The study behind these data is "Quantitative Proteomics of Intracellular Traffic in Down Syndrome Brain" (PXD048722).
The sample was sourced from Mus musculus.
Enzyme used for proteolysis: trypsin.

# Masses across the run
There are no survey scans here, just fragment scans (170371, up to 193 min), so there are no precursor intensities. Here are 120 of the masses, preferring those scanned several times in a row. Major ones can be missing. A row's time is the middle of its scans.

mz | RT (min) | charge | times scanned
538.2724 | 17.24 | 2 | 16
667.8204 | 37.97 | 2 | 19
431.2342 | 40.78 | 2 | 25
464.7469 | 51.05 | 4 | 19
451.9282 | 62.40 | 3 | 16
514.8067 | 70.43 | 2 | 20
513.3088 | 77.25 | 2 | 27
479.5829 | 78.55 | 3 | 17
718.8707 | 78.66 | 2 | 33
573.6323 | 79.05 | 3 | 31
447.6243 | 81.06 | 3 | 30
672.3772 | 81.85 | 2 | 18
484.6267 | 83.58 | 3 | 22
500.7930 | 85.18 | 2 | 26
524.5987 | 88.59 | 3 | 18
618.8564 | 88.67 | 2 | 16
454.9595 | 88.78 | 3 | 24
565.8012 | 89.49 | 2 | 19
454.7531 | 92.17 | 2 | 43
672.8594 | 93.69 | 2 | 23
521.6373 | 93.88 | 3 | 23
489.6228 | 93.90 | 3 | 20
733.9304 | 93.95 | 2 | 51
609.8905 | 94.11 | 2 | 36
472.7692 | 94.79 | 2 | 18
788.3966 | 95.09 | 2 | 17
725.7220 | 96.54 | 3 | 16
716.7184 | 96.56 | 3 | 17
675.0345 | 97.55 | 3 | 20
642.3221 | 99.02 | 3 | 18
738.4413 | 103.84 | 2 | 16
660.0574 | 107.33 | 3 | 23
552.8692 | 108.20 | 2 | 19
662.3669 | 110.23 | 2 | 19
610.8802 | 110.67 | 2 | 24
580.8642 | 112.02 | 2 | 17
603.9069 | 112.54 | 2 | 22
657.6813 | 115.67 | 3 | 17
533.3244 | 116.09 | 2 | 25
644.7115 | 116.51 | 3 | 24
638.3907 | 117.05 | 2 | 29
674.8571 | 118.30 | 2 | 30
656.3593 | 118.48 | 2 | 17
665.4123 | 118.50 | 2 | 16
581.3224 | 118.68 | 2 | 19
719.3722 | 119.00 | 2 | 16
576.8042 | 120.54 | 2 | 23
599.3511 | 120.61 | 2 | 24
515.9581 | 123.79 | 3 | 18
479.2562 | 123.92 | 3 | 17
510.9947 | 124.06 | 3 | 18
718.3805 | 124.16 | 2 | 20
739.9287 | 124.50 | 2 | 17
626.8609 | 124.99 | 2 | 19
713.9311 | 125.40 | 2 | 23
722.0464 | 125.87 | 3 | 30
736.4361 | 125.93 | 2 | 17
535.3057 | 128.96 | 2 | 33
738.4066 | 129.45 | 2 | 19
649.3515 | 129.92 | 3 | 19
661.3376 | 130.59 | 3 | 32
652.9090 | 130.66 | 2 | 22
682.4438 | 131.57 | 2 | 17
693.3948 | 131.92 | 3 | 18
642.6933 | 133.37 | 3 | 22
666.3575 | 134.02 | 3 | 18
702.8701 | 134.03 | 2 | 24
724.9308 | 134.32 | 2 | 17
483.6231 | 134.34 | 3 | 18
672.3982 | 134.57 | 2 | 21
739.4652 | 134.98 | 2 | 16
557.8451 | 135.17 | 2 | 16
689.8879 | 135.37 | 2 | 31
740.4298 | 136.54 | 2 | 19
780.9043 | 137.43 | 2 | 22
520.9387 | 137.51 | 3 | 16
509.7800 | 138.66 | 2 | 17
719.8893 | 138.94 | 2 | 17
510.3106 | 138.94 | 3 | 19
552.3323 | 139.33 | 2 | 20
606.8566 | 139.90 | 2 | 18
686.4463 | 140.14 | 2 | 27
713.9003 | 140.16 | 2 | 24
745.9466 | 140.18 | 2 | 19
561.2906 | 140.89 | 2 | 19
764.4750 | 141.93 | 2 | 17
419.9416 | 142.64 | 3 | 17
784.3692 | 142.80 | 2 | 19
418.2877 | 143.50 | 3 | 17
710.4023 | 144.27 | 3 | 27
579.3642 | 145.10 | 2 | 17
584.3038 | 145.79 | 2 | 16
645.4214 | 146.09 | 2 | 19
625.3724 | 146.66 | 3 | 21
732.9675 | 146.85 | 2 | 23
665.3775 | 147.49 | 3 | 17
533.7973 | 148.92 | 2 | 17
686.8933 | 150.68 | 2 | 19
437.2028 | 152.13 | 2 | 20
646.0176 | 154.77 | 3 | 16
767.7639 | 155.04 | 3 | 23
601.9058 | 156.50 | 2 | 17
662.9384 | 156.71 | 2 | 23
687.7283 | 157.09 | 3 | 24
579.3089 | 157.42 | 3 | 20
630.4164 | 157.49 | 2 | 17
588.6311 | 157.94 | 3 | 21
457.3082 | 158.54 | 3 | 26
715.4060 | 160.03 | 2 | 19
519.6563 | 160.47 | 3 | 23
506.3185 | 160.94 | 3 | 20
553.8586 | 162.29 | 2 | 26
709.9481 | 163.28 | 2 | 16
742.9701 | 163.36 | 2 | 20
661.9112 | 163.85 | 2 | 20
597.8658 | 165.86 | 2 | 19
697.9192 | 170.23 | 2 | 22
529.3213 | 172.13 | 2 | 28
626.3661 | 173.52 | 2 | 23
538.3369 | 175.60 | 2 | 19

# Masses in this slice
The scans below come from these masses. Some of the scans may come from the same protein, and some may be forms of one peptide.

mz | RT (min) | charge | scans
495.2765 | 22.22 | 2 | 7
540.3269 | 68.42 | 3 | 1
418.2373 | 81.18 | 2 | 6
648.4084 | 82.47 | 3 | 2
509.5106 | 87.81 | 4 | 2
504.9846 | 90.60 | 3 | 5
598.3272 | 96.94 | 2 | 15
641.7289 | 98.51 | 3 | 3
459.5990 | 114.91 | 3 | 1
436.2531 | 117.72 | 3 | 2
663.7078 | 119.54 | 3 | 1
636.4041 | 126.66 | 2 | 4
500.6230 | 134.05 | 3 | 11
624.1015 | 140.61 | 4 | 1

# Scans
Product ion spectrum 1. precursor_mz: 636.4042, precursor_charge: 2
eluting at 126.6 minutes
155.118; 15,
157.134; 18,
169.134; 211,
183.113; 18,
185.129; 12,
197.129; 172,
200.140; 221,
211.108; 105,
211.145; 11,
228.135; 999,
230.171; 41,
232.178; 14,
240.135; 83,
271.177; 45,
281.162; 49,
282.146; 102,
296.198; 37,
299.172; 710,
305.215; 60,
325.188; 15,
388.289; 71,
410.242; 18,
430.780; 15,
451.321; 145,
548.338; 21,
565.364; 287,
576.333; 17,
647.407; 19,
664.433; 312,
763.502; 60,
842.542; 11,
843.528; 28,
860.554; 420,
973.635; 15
Marked peaks: [(451.321, "y1 +K(tmtpro)"), (565.364, "y2 +N"), (664.433, "y3 +V"), (763.502, "y4 +V"), (860.554, "y5 +P"), (430.780, "y5++"), (973.635, "y6 +I"), (228.135, "b2 +NL"), (299.172, "b3 +A"), (548.338, "y2-NH3"), (647.407, "y3-NH3"), (843.528, "y5-NH3"), (211.108, "b2-NH3"), (281.162, "b3-H2O"), (282.146, "b3-NH3"), (200.140, "a2"), (271.177, "a3"), (157.134, "internal LA-CO"), (169.134, "internal PV-CO"), (185.129, "internal LA"), (197.129, "internal PV"), (211.145, "internal IP"), (296.198, "internal PVV"), (410.242, "internal PVVN"), (305.215, "intact tag")]
Top candidate: NLAIPVVNK(tmtpro)
Confidence: high
Source protein: Rap1 GTPase-GDP dissociation stimulator 1 (Rap1gds1, E9Q912)

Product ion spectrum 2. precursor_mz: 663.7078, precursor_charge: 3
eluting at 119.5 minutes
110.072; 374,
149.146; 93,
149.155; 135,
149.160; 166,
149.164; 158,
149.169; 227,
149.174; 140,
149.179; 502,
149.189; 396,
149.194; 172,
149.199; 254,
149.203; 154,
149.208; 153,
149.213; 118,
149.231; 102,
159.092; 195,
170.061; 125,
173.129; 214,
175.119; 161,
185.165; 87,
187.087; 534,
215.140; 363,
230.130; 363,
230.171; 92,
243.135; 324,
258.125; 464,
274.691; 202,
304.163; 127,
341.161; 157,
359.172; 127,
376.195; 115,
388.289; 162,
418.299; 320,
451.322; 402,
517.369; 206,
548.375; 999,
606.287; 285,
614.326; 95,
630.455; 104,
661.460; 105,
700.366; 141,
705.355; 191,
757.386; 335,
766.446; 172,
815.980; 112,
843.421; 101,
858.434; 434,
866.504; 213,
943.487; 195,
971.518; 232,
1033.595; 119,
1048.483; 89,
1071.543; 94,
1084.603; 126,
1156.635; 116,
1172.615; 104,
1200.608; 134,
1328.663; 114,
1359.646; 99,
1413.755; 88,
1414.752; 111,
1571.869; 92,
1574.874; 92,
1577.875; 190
Marked peaks: [(451.322, "y1 +K(tmtpro)"), (548.375, "y2 +P"), (274.691, "y2++"), (661.460, "y3 +L"), (766.446, "y10++"), (815.980, "y11++ +V"), (866.504, "y12++ +T"), (258.125, "b2 +AW"), (359.172, "b3 +T"), (1200.608, "b10"), (1328.663, "b11 +Q"), (341.161, "b3-H2O"), (230.130, "a2"), (1172.615, "a10"), (159.092, "Imm-W")]
Top candidate: AWTVEQLRSEQLPK(tmtpro)
Confidence: high
Source protein: Peptidyl-prolyl cis-trans isomerase FKBP3 (Fkbp3, Q62446)

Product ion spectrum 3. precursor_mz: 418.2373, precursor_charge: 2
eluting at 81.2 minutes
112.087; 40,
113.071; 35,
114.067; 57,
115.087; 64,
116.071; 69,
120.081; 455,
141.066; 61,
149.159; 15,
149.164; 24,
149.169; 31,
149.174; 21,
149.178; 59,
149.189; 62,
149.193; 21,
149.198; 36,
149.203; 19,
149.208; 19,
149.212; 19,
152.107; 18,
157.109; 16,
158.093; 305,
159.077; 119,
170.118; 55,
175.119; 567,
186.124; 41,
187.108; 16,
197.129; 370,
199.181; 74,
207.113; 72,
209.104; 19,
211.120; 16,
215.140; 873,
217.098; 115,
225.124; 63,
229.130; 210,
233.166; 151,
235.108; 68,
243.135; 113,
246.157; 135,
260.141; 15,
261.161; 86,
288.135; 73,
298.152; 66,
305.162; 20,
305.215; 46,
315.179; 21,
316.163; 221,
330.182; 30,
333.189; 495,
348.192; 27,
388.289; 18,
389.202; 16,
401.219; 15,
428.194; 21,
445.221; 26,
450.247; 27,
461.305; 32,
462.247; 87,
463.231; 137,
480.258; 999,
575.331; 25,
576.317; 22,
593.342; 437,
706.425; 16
Marked peaks: [(175.119, "y1 +R"), (246.157, "y2 +A"), (333.189, "y3 +S"), (480.258, "y4 +F"), (593.342, "y5 +L"), (243.135, "b2 +(ac)-LS"), (157.109, "y1-H2O"), (158.093, "y1-NH3"), (229.130, "y2-NH3"), (315.179, "y3-H2O"), (316.163, "y3-NH3"), (462.247, "y4-H2O"), (463.231, "y4-NH3"), (575.331, "y5-H2O"), (576.317, "y5-NH3"), (225.124, "b2-H2O"), (215.140, "a2"), (141.066, "internal SA-H2O"), (159.077, "internal SA"), (207.113, "internal FS-CO"), (217.098, "internal FS-H2O"), (233.166, "internal LF-CO"), (235.108, "internal FS"), (261.161, "internal LF"), (330.182, "internal SLF-H2O"), (348.192, "internal SLF"), (112.087, "Imm-R-NH3"), (120.081, "Imm-F")]
Top candidate: (ac)-LSLFSAR
Confidence: very low
Close rivals: (ac)-LSFLSAR, very low
These differ by one swap of neighbours.

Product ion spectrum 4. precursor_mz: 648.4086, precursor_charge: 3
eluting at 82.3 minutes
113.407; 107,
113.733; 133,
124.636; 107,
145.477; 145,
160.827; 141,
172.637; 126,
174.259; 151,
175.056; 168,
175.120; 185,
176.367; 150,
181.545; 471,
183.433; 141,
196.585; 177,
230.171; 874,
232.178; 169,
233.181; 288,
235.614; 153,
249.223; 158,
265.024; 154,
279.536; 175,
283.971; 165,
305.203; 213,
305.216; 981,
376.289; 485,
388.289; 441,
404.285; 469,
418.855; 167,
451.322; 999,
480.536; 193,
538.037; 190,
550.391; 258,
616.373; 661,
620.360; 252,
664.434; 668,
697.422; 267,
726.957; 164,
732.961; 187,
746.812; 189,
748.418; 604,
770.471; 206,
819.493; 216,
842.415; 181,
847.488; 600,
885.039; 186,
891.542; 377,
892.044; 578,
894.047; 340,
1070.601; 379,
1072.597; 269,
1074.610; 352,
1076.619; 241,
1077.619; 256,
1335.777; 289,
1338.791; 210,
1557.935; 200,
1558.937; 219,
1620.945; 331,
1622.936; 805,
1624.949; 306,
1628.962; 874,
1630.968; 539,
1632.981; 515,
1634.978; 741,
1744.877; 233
Marked peaks: [(451.322, "y1 +K(tmtpro)"), (550.391, "y2 +V"), (664.434, "y3 +N"), (726.957, "y7++"), (770.471, "y8++ +S"), (404.285, "b1 +(tmtpro)-V"), (620.360, "b3 +SE"), (748.418, "b4 +Q"), (847.488, "b5 +V"), (697.422, "b7++ +K(tmtpro)N"), (376.289, "a1"), (819.493, "a5"), (305.216, "intact tag")]
Top candidate: (tmtpro)-VSEQVK(tmtpro)NVK(tmtpro)
Confidence: high
Source protein: Peptidyl-prolyl cis-trans isomerase FKBP3 (Fkbp3, Q62446)

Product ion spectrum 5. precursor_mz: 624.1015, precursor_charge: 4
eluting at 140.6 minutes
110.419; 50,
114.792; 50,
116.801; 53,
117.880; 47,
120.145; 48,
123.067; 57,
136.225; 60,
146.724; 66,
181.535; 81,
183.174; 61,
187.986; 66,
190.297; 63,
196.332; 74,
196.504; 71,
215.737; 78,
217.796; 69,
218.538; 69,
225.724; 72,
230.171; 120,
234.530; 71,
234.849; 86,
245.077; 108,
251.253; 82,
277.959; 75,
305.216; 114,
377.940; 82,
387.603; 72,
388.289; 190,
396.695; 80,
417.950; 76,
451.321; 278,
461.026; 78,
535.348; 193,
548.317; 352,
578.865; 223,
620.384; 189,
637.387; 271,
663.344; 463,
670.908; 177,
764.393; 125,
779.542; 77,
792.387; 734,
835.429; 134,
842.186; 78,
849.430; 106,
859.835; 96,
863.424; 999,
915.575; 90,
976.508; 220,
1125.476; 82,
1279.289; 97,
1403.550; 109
Marked peaks: [(451.321, "y1 +K(tmtpro)"), (637.387, "y3 +GE"), (535.348, "y4++ +K(tmtpro)"), (578.865, "y5++ +S"), (548.317, "b2 +(tmtpro)-GW"), (663.344, "b3 +D"), (792.387, "b4 +E"), (863.424, "b5 +A"), (976.508, "b6 +L"), (764.393, "a4"), (835.429, "a5"), (245.077, "internal DE"), (305.216, "intact tag")]
Top candidate: (tmtpro)-GWDEALLTM(ox)SK(tmtpro)GEK(tmtpro)
Confidence: high
Source protein: Peptidyl-prolyl cis-trans isomerase FKBP3 (Fkbp3, Q62446)

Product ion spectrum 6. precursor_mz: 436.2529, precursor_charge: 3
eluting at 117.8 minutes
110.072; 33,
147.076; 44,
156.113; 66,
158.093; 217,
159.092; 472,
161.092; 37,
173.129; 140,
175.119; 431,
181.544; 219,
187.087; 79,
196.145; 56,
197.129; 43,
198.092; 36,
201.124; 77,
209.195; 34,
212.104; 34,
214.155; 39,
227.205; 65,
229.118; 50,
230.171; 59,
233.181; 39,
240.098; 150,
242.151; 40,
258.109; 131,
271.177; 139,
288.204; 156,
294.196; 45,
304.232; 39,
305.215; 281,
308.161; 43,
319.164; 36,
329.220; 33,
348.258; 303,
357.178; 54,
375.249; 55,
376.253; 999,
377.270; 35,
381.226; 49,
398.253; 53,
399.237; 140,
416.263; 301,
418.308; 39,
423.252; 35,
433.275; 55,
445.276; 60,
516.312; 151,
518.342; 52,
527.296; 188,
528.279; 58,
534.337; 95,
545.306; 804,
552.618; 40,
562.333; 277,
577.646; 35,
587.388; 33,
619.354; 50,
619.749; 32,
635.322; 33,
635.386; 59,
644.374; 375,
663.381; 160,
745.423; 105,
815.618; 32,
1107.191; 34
Marked peaks: [(175.119, "y1 +R"), (288.204, "y2 +L"), (416.263, "y3 +Q"), (545.306, "y4 +E"), (644.374, "y5 +V"), (745.423, "y6 +T"), (376.253, "b1 +(tmtpro)-A"), (562.333, "b2 +W"), (663.381, "b3 +T"), (158.093, "y1-NH3"), (271.177, "y2-NH3"), (398.253, "y3-H2O"), (399.237, "y3-NH3"), (527.296, "y4-H2O"), (528.279, "y4-NH3"), (348.258, "a1"), (534.337, "a2"), (635.386, "a3"), (173.129, "internal TV-CO"), (201.124, "internal TV"), (214.155, "internal QL-CO"), (229.118, "internal VE"), (240.098, "internal EQ-H2O"), (242.151, "internal QL"), (258.109, "internal EQ"), (357.178, "internal VEQ"), (159.092, "Imm-W"), (305.215, "intact tag")]
Top candidate: (tmtpro)-AWTVEQLR
Confidence: high
Source protein: Peptidyl-prolyl cis-trans isomerase FKBP3 (Fkbp3, Q62446)

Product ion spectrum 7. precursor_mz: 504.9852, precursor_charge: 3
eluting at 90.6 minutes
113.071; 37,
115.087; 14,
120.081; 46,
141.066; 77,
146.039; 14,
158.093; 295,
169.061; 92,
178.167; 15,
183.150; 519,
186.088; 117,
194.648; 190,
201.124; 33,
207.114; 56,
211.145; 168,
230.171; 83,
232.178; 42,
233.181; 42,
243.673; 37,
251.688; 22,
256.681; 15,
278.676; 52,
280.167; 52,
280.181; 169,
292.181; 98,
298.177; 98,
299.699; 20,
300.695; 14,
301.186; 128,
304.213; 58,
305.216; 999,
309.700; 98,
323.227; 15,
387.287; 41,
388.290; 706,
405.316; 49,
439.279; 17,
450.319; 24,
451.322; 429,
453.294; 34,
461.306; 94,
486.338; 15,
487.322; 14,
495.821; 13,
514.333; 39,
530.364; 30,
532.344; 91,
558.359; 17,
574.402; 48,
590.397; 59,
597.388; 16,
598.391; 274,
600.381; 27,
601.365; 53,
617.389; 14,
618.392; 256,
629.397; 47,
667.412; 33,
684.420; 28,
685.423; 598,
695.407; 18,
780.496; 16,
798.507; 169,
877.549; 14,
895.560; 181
Marked peaks: [(451.322, "y1 +K(tmtpro)"), (598.391, "y2 +F"), (299.699, "y2++"), (685.423, "y3 +S"), (798.507, "y4 +L"), (895.560, "y5 +P"), (186.088, "b2 +NA"), (618.392, "b3 +K(tmtpro)"), (309.700, "b3++"), (667.412, "y3-H2O"), (780.496, "y4-H2O"), (877.549, "y5-H2O"), (439.279, "y5-H2O++"), (169.061, "b2-NH3"), (600.381, "b3-H2O"), (601.365, "b3-NH3"), (300.695, "b3-H2O++"), (301.186, "b3-NH3++"), (158.093, "a2"), (590.397, "a3"), (183.150, "internal PL-CO"), (201.124, "internal LS"), (211.145, "internal PL"), (280.167, "internal PLS-H2O"), (298.177, "internal PLS"), (530.364, "internal K(tmtpro)P"), (120.081, "Imm-F"), (305.216, "intact tag")]
Top candidate: NAK(tmtpro)PLSFK(tmtpro)
Confidence: high
Source protein: Peptidyl-prolyl cis-trans isomerase FKBP3 (Fkbp3, Q62446)

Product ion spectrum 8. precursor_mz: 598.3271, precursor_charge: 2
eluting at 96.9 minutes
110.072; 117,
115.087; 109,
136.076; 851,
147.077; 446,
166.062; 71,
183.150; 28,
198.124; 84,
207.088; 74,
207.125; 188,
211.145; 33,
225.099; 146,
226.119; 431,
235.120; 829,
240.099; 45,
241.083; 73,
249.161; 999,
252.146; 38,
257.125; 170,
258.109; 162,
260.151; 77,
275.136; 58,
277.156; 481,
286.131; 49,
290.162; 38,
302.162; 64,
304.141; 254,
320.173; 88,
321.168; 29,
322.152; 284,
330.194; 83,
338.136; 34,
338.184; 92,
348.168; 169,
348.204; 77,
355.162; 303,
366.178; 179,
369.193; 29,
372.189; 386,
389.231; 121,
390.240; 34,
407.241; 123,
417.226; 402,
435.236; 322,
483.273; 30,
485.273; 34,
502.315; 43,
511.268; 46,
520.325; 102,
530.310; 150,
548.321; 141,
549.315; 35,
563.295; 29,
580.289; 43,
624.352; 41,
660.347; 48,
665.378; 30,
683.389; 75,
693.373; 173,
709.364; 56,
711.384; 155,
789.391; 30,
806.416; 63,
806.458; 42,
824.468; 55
Marked peaks: [(147.077, "y1 +Q"), (275.136, "y2 +Q"), (372.189, "y3 +P"), (485.273, "y4 +L"), (709.364, "y6 +HS"), (806.416, "y7 +P"), (277.156, "b2 +IY"), (390.240, "b3 +L"), (624.352, "b5 +PH"), (711.384, "b6 +S"), (824.468, "b7 +L"), (257.125, "y2-H2O"), (258.109, "y2-NH3"), (355.162, "y3-NH3"), (789.391, "y7-NH3"), (693.373, "b6-H2O"), (806.458, "b7-H2O"), (249.161, "a2"), (683.389, "a6"), (183.150, "internal LP-CO"), (198.124, "internal PQ-CO"), (207.088, "internal HS-H2O"), (207.125, "internal PH-CO"), (211.145, "internal LP"), (225.099, "internal HS"), (226.119, "internal PQ"), (235.120, "internal PH"), (304.141, "internal PHS-H2O"), (320.173, "internal HSL-H2O"), (322.152, "internal PHS"), (338.184, "internal HSL"), (348.204, "internal LPH"), (435.236, "internal LPHS"), (511.268, "internal YLPH"), (660.347, "internal PHSLPQ"), (110.072, "Imm-H"), (136.076, "Imm-Y")]
Top candidate: IYLPHSLPQQ
Confidence: high
Source protein: ATP synthase F(0) complex subunit 8 (Mtatp8, P03930)

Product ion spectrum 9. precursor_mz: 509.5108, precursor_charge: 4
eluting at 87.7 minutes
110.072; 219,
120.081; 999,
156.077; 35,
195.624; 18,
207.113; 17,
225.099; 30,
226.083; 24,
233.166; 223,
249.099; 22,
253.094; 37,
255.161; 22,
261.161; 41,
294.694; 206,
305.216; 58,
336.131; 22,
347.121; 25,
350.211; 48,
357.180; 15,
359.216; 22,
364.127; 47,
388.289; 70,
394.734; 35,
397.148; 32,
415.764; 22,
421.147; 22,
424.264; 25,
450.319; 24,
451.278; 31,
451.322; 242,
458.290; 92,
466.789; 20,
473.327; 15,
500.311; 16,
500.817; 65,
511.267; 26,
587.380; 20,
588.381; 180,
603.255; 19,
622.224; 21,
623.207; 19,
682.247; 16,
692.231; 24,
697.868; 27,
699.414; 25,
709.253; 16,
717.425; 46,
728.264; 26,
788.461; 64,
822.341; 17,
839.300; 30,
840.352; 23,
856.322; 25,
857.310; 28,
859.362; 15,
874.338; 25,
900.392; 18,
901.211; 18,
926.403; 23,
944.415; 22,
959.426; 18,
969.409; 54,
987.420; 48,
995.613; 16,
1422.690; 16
Marked peaks: [(451.322, "y1 +K(tmtpro)"), (588.381, "y2 +H"), (294.694, "y2++"), (717.425, "y3 +E"), (359.216, "y3++"), (788.461, "y4 +A"), (394.734, "y4++"), (451.278, "y5++ +L"), (350.211, "y6+++ +F"), (697.868, "y10++"), (511.267, "y11+++ +H"), (261.161, "b2 +FL"), (900.392, "b8"), (987.420, "b9 +S"), (699.414, "y3-H2O"), (969.409, "b9-H2O"), (233.166, "a2"), (959.426, "a9"), (225.099, "internal DH-CO"), (253.094, "internal DH"), (347.121, "internal GSDS"), (357.180, "internal LQD"), (397.148, "internal DHGS"), (110.072, "Imm-H"), (120.081, "Imm-F"), (305.216, "intact tag")]
Top candidate: FLQDHGSDSFLAEHK(tmtpro)
Confidence: high
Source protein: Peptidyl-prolyl cis-trans isomerase FKBP3 (Fkbp3, Q62446)

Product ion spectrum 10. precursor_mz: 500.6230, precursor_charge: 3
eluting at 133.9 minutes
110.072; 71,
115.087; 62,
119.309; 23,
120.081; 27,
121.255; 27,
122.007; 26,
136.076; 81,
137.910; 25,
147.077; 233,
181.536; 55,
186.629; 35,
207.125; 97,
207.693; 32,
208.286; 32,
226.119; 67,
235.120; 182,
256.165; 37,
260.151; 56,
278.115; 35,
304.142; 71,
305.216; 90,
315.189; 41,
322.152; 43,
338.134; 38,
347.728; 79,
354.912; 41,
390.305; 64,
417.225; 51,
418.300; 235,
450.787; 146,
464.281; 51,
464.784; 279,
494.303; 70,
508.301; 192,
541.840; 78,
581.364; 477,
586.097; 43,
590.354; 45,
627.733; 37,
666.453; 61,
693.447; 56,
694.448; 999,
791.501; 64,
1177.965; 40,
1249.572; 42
Relative to scan 8, this peptide measures about 304.21 Da heavier. Shared peaks include scan 8's y1. Moved by the same mass: that scan's b2 to 581.364, b3 to 694.448.
Marked peaks: [(147.077, "y1 +Q"), (418.300, "b1 +(tmtpro)-I"), (581.364, "b2 +Y"), (694.448, "b3 +L"), (791.501, "b4 +P"), (464.784, "b5++ +H"), (508.301, "b6++ +S"), (390.305, "a1"), (666.453, "a3"), (207.125, "internal PH-CO"), (226.119, "internal PQ"), (235.120, "internal PH"), (304.142, "internal PHS-H2O"), (322.152, "internal PHS"), (110.072, "Imm-H"), (136.076, "Imm-Y"), (305.216, "intact tag")]
Top candidate: (tmtpro)-IYLPHSLPQQ
Confidence: high
Source protein: ATP synthase F(0) complex subunit 8 (Mtatp8, P03930)

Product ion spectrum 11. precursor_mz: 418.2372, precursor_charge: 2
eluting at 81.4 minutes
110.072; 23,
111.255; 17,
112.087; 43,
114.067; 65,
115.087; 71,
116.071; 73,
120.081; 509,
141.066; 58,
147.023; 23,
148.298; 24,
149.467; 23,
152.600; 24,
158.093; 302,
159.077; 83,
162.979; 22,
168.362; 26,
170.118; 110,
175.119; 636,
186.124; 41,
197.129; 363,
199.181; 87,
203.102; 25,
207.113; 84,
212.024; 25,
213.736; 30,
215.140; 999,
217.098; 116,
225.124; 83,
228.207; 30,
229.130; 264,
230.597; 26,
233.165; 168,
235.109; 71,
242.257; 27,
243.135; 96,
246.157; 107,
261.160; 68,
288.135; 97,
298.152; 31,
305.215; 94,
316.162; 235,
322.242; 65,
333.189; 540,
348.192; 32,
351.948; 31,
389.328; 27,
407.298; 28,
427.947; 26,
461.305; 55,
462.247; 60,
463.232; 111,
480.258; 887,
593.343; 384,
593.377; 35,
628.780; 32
Marked peaks: [(175.119, "y1 +R"), (246.157, "y2 +A"), (333.189, "y3 +S"), (480.258, "y4 +F"), (593.343, "y5 +L"), (243.135, "b2 +(ac)-LS"), (158.093, "y1-NH3"), (229.130, "y2-NH3"), (316.162, "y3-NH3"), (462.247, "y4-H2O"), (463.232, "y4-NH3"), (225.124, "b2-H2O"), (215.140, "a2"), (141.066, "internal SA-H2O"), (159.077, "internal SA"), (207.113, "internal FS-CO"), (217.098, "internal FS-H2O"), (233.165, "internal LF-CO"), (235.109, "internal FS"), (261.160, "internal LF"), (348.192, "internal SLF"), (112.087, "Imm-R-NH3"), (120.081, "Imm-F")]
Top candidate: (ac)-LSLFSAR
Confidence: very low
Close rivals: (ac)-LSFLSAR, very low
These differ by one swap of neighbours.

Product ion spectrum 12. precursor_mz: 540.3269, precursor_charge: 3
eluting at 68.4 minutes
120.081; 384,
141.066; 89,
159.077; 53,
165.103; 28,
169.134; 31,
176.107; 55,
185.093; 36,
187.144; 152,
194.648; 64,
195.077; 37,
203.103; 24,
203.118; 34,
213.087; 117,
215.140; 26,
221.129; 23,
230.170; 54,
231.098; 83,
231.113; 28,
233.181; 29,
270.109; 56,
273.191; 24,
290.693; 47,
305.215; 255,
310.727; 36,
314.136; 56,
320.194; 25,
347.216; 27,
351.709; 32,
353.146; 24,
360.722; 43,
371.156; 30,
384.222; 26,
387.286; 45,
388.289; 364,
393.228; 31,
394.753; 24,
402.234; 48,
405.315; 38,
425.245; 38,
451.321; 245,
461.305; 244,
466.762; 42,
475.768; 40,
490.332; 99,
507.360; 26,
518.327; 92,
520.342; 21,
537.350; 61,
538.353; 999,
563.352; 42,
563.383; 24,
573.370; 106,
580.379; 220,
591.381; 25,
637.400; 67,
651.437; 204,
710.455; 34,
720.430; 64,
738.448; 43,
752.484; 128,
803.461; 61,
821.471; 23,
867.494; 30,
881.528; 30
Marked peaks: [(451.321, "y1 +K(tmtpro)"), (538.353, "y2 +S"), (651.437, "y3 +I"), (752.484, "y4 +T"), (881.528, "y5 +E"), (580.379, "b2 +FK(tmtpro)"), (290.693, "b2++"), (637.400, "b3 +G"), (738.448, "b4 +T"), (867.494, "b5 +E"), (520.342, "y2-H2O"), (563.352, "b2-NH3"), (360.722, "b4-H2O++"), (425.245, "b5-H2O++"), (475.768, "b6-H2O++"), (710.455, "a4"), (141.066, "internal GT-H2O"), (159.077, "internal GT"), (187.144, "internal TI-CO"), (203.103, "internal TE-CO"), (213.087, "internal TE-H2O"), (215.140, "internal TI"), (231.098, "internal TE"), (490.332, "internal K(tmtpro)G"), (573.370, "internal K(tmtpro)GT-H2O"), (591.381, "internal K(tmtpro)GT"), (120.081, "Imm-F"), (305.215, "intact tag")]
Top candidate: FK(tmtpro)GTETISK(tmtpro)
Confidence: high
Source protein: Peptidyl-prolyl cis-trans isomerase FKBP3 (Fkbp3, Q62446)

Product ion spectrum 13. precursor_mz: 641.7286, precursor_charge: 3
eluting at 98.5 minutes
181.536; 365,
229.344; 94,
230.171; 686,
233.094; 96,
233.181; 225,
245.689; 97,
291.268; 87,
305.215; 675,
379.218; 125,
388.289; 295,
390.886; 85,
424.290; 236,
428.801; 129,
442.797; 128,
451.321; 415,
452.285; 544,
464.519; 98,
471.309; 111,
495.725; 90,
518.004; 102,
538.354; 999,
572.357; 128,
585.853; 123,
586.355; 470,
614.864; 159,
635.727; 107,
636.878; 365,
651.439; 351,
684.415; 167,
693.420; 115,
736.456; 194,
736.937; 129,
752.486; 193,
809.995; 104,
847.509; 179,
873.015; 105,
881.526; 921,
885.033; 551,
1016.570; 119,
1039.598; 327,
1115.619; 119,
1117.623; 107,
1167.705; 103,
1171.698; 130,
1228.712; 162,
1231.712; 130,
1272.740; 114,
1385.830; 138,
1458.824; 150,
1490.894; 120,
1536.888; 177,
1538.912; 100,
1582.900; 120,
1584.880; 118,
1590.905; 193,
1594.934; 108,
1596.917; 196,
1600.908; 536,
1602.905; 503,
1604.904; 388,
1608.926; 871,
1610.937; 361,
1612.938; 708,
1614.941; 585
Relative to scan 12, the neutral mass is about 304.21 Da heavier. Shared peaks include that scan's y1, y2, y3, y4 and y5. Shifted by that mass, divided by the ion's charge: scan 12's b2++ to 442.797, b5 to 1171.698.
Marked peaks: [(451.321, "y1 +K(tmtpro)"), (538.354, "y2 +S"), (651.439, "y3 +I"), (752.486, "y4 +T"), (881.526, "y5 +E"), (1039.598, "y7 +GT"), (736.456, "y8++ +K(tmtpro)"), (452.285, "b1 +(tmtpro)-F"), (442.797, "b2++ +K(tmtpro)"), (471.309, "b3++ +G"), (1171.698, "b5 +TE"), (586.355, "b5++"), (1272.740, "b6 +T"), (636.878, "b6++"), (1385.830, "b7 +I"), (693.420, "b7++"), (736.937, "b8++ +S"), (684.415, "b7-H2O++"), (424.290, "a1"), (635.727, "prec-H2O+++"), (305.215, "intact tag")]
Top candidate: (tmtpro)-FK(tmtpro)GTETISK(tmtpro)
Confidence: high
Source protein: Peptidyl-prolyl cis-trans isomerase FKBP3 (Fkbp3, Q62446)

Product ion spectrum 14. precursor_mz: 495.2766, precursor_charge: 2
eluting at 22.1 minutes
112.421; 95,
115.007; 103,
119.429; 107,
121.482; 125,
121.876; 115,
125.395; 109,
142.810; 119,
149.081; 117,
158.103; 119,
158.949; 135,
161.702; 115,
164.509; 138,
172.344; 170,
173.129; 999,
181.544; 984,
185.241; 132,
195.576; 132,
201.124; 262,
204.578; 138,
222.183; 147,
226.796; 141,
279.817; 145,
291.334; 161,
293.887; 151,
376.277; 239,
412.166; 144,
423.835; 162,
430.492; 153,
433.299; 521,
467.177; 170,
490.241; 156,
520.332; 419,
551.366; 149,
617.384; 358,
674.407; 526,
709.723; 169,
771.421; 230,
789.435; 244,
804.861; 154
Marked peaks: no ion series assigned
Top candidate: none found

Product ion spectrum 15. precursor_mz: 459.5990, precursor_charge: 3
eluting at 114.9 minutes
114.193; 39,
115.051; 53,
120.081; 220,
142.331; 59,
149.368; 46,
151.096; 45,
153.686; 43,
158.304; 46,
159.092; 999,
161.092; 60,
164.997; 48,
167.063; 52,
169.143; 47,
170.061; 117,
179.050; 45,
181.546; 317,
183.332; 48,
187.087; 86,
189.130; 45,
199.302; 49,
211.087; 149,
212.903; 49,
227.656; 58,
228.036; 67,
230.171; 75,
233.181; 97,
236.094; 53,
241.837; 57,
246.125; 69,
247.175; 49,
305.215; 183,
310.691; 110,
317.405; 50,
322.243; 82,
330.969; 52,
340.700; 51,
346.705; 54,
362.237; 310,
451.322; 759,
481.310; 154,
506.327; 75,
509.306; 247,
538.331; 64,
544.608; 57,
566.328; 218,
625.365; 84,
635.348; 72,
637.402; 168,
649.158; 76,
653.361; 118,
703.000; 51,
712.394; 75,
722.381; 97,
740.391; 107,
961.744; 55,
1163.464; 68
Marked peaks: [(451.322, "y1 +K(tmtpro)"), (637.402, "y2 +W"), (362.237, "b1 +(tmtpro)-G"), (509.306, "b2 +F"), (566.328, "b3 +G"), (653.361, "b4 +S"), (740.391, "b5 +S"), (310.691, "y2-NH3++"), (635.348, "b4-H2O"), (722.381, "b5-H2O"), (481.310, "a2"), (538.331, "a3"), (625.365, "a4"), (712.394, "a5"), (120.081, "Imm-F"), (159.092, "Imm-W"), (305.215, "intact tag")]
Top candidate: (tmtpro)-GFGSSWK(tmtpro)
Confidence: high
Source protein: Vacuolar protein sorting-associated protein 52 homolog (Vps52, Q8C754)

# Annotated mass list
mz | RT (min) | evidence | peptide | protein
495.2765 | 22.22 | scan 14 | no label | -
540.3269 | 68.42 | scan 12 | FK(tmtpro)GTETISK(tmtpro) | Fkbp3
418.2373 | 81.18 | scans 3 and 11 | (ac)-LSLFSAR (only a guess) | -
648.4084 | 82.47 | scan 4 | (tmtpro)-VSEQVK(tmtpro)NVK(tmtpro) | Fkbp3
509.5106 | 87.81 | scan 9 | FLQDHGSDSFLAEHK(tmtpro) | Fkbp3
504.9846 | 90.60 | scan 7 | NAK(tmtpro)PLSFK(tmtpro) | Fkbp3
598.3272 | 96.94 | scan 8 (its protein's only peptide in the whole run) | IYLPHSLPQQ | Mtatp8 (rests on one peptide)
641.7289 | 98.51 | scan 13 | (tmtpro)-FK(tmtpro)GTETISK(tmtpro) | Fkbp3
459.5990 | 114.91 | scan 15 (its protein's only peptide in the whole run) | (tmtpro)-GFGSSWK(tmtpro) | Vps52 (rests on one peptide)
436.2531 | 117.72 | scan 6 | (tmtpro)-AWTVEQLR | Fkbp3
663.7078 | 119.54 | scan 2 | AWTVEQLRSEQLPK(tmtpro) | Fkbp3
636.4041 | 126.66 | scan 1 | NLAIPVVNK(tmtpro) | Rap1gds1
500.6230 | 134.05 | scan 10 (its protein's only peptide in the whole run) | (tmtpro)-IYLPHSLPQQ | Mtatp8 (rests on one peptide)
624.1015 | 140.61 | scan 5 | (tmtpro)-GWDEALLTM(ox)SK(tmtpro)GEK(tmtpro) | Fkbp3

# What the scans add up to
- Scans 2, 4, 5, 6, 7, 9, 12 and 13: 7 peptides of Peptidyl-prolyl cis-trans isomerase FKBP3 (Fkbp3, Q62446). These scans cover residues 9-22, 28-42, 72-89, 158-165 and 174-187 of its 224 residues.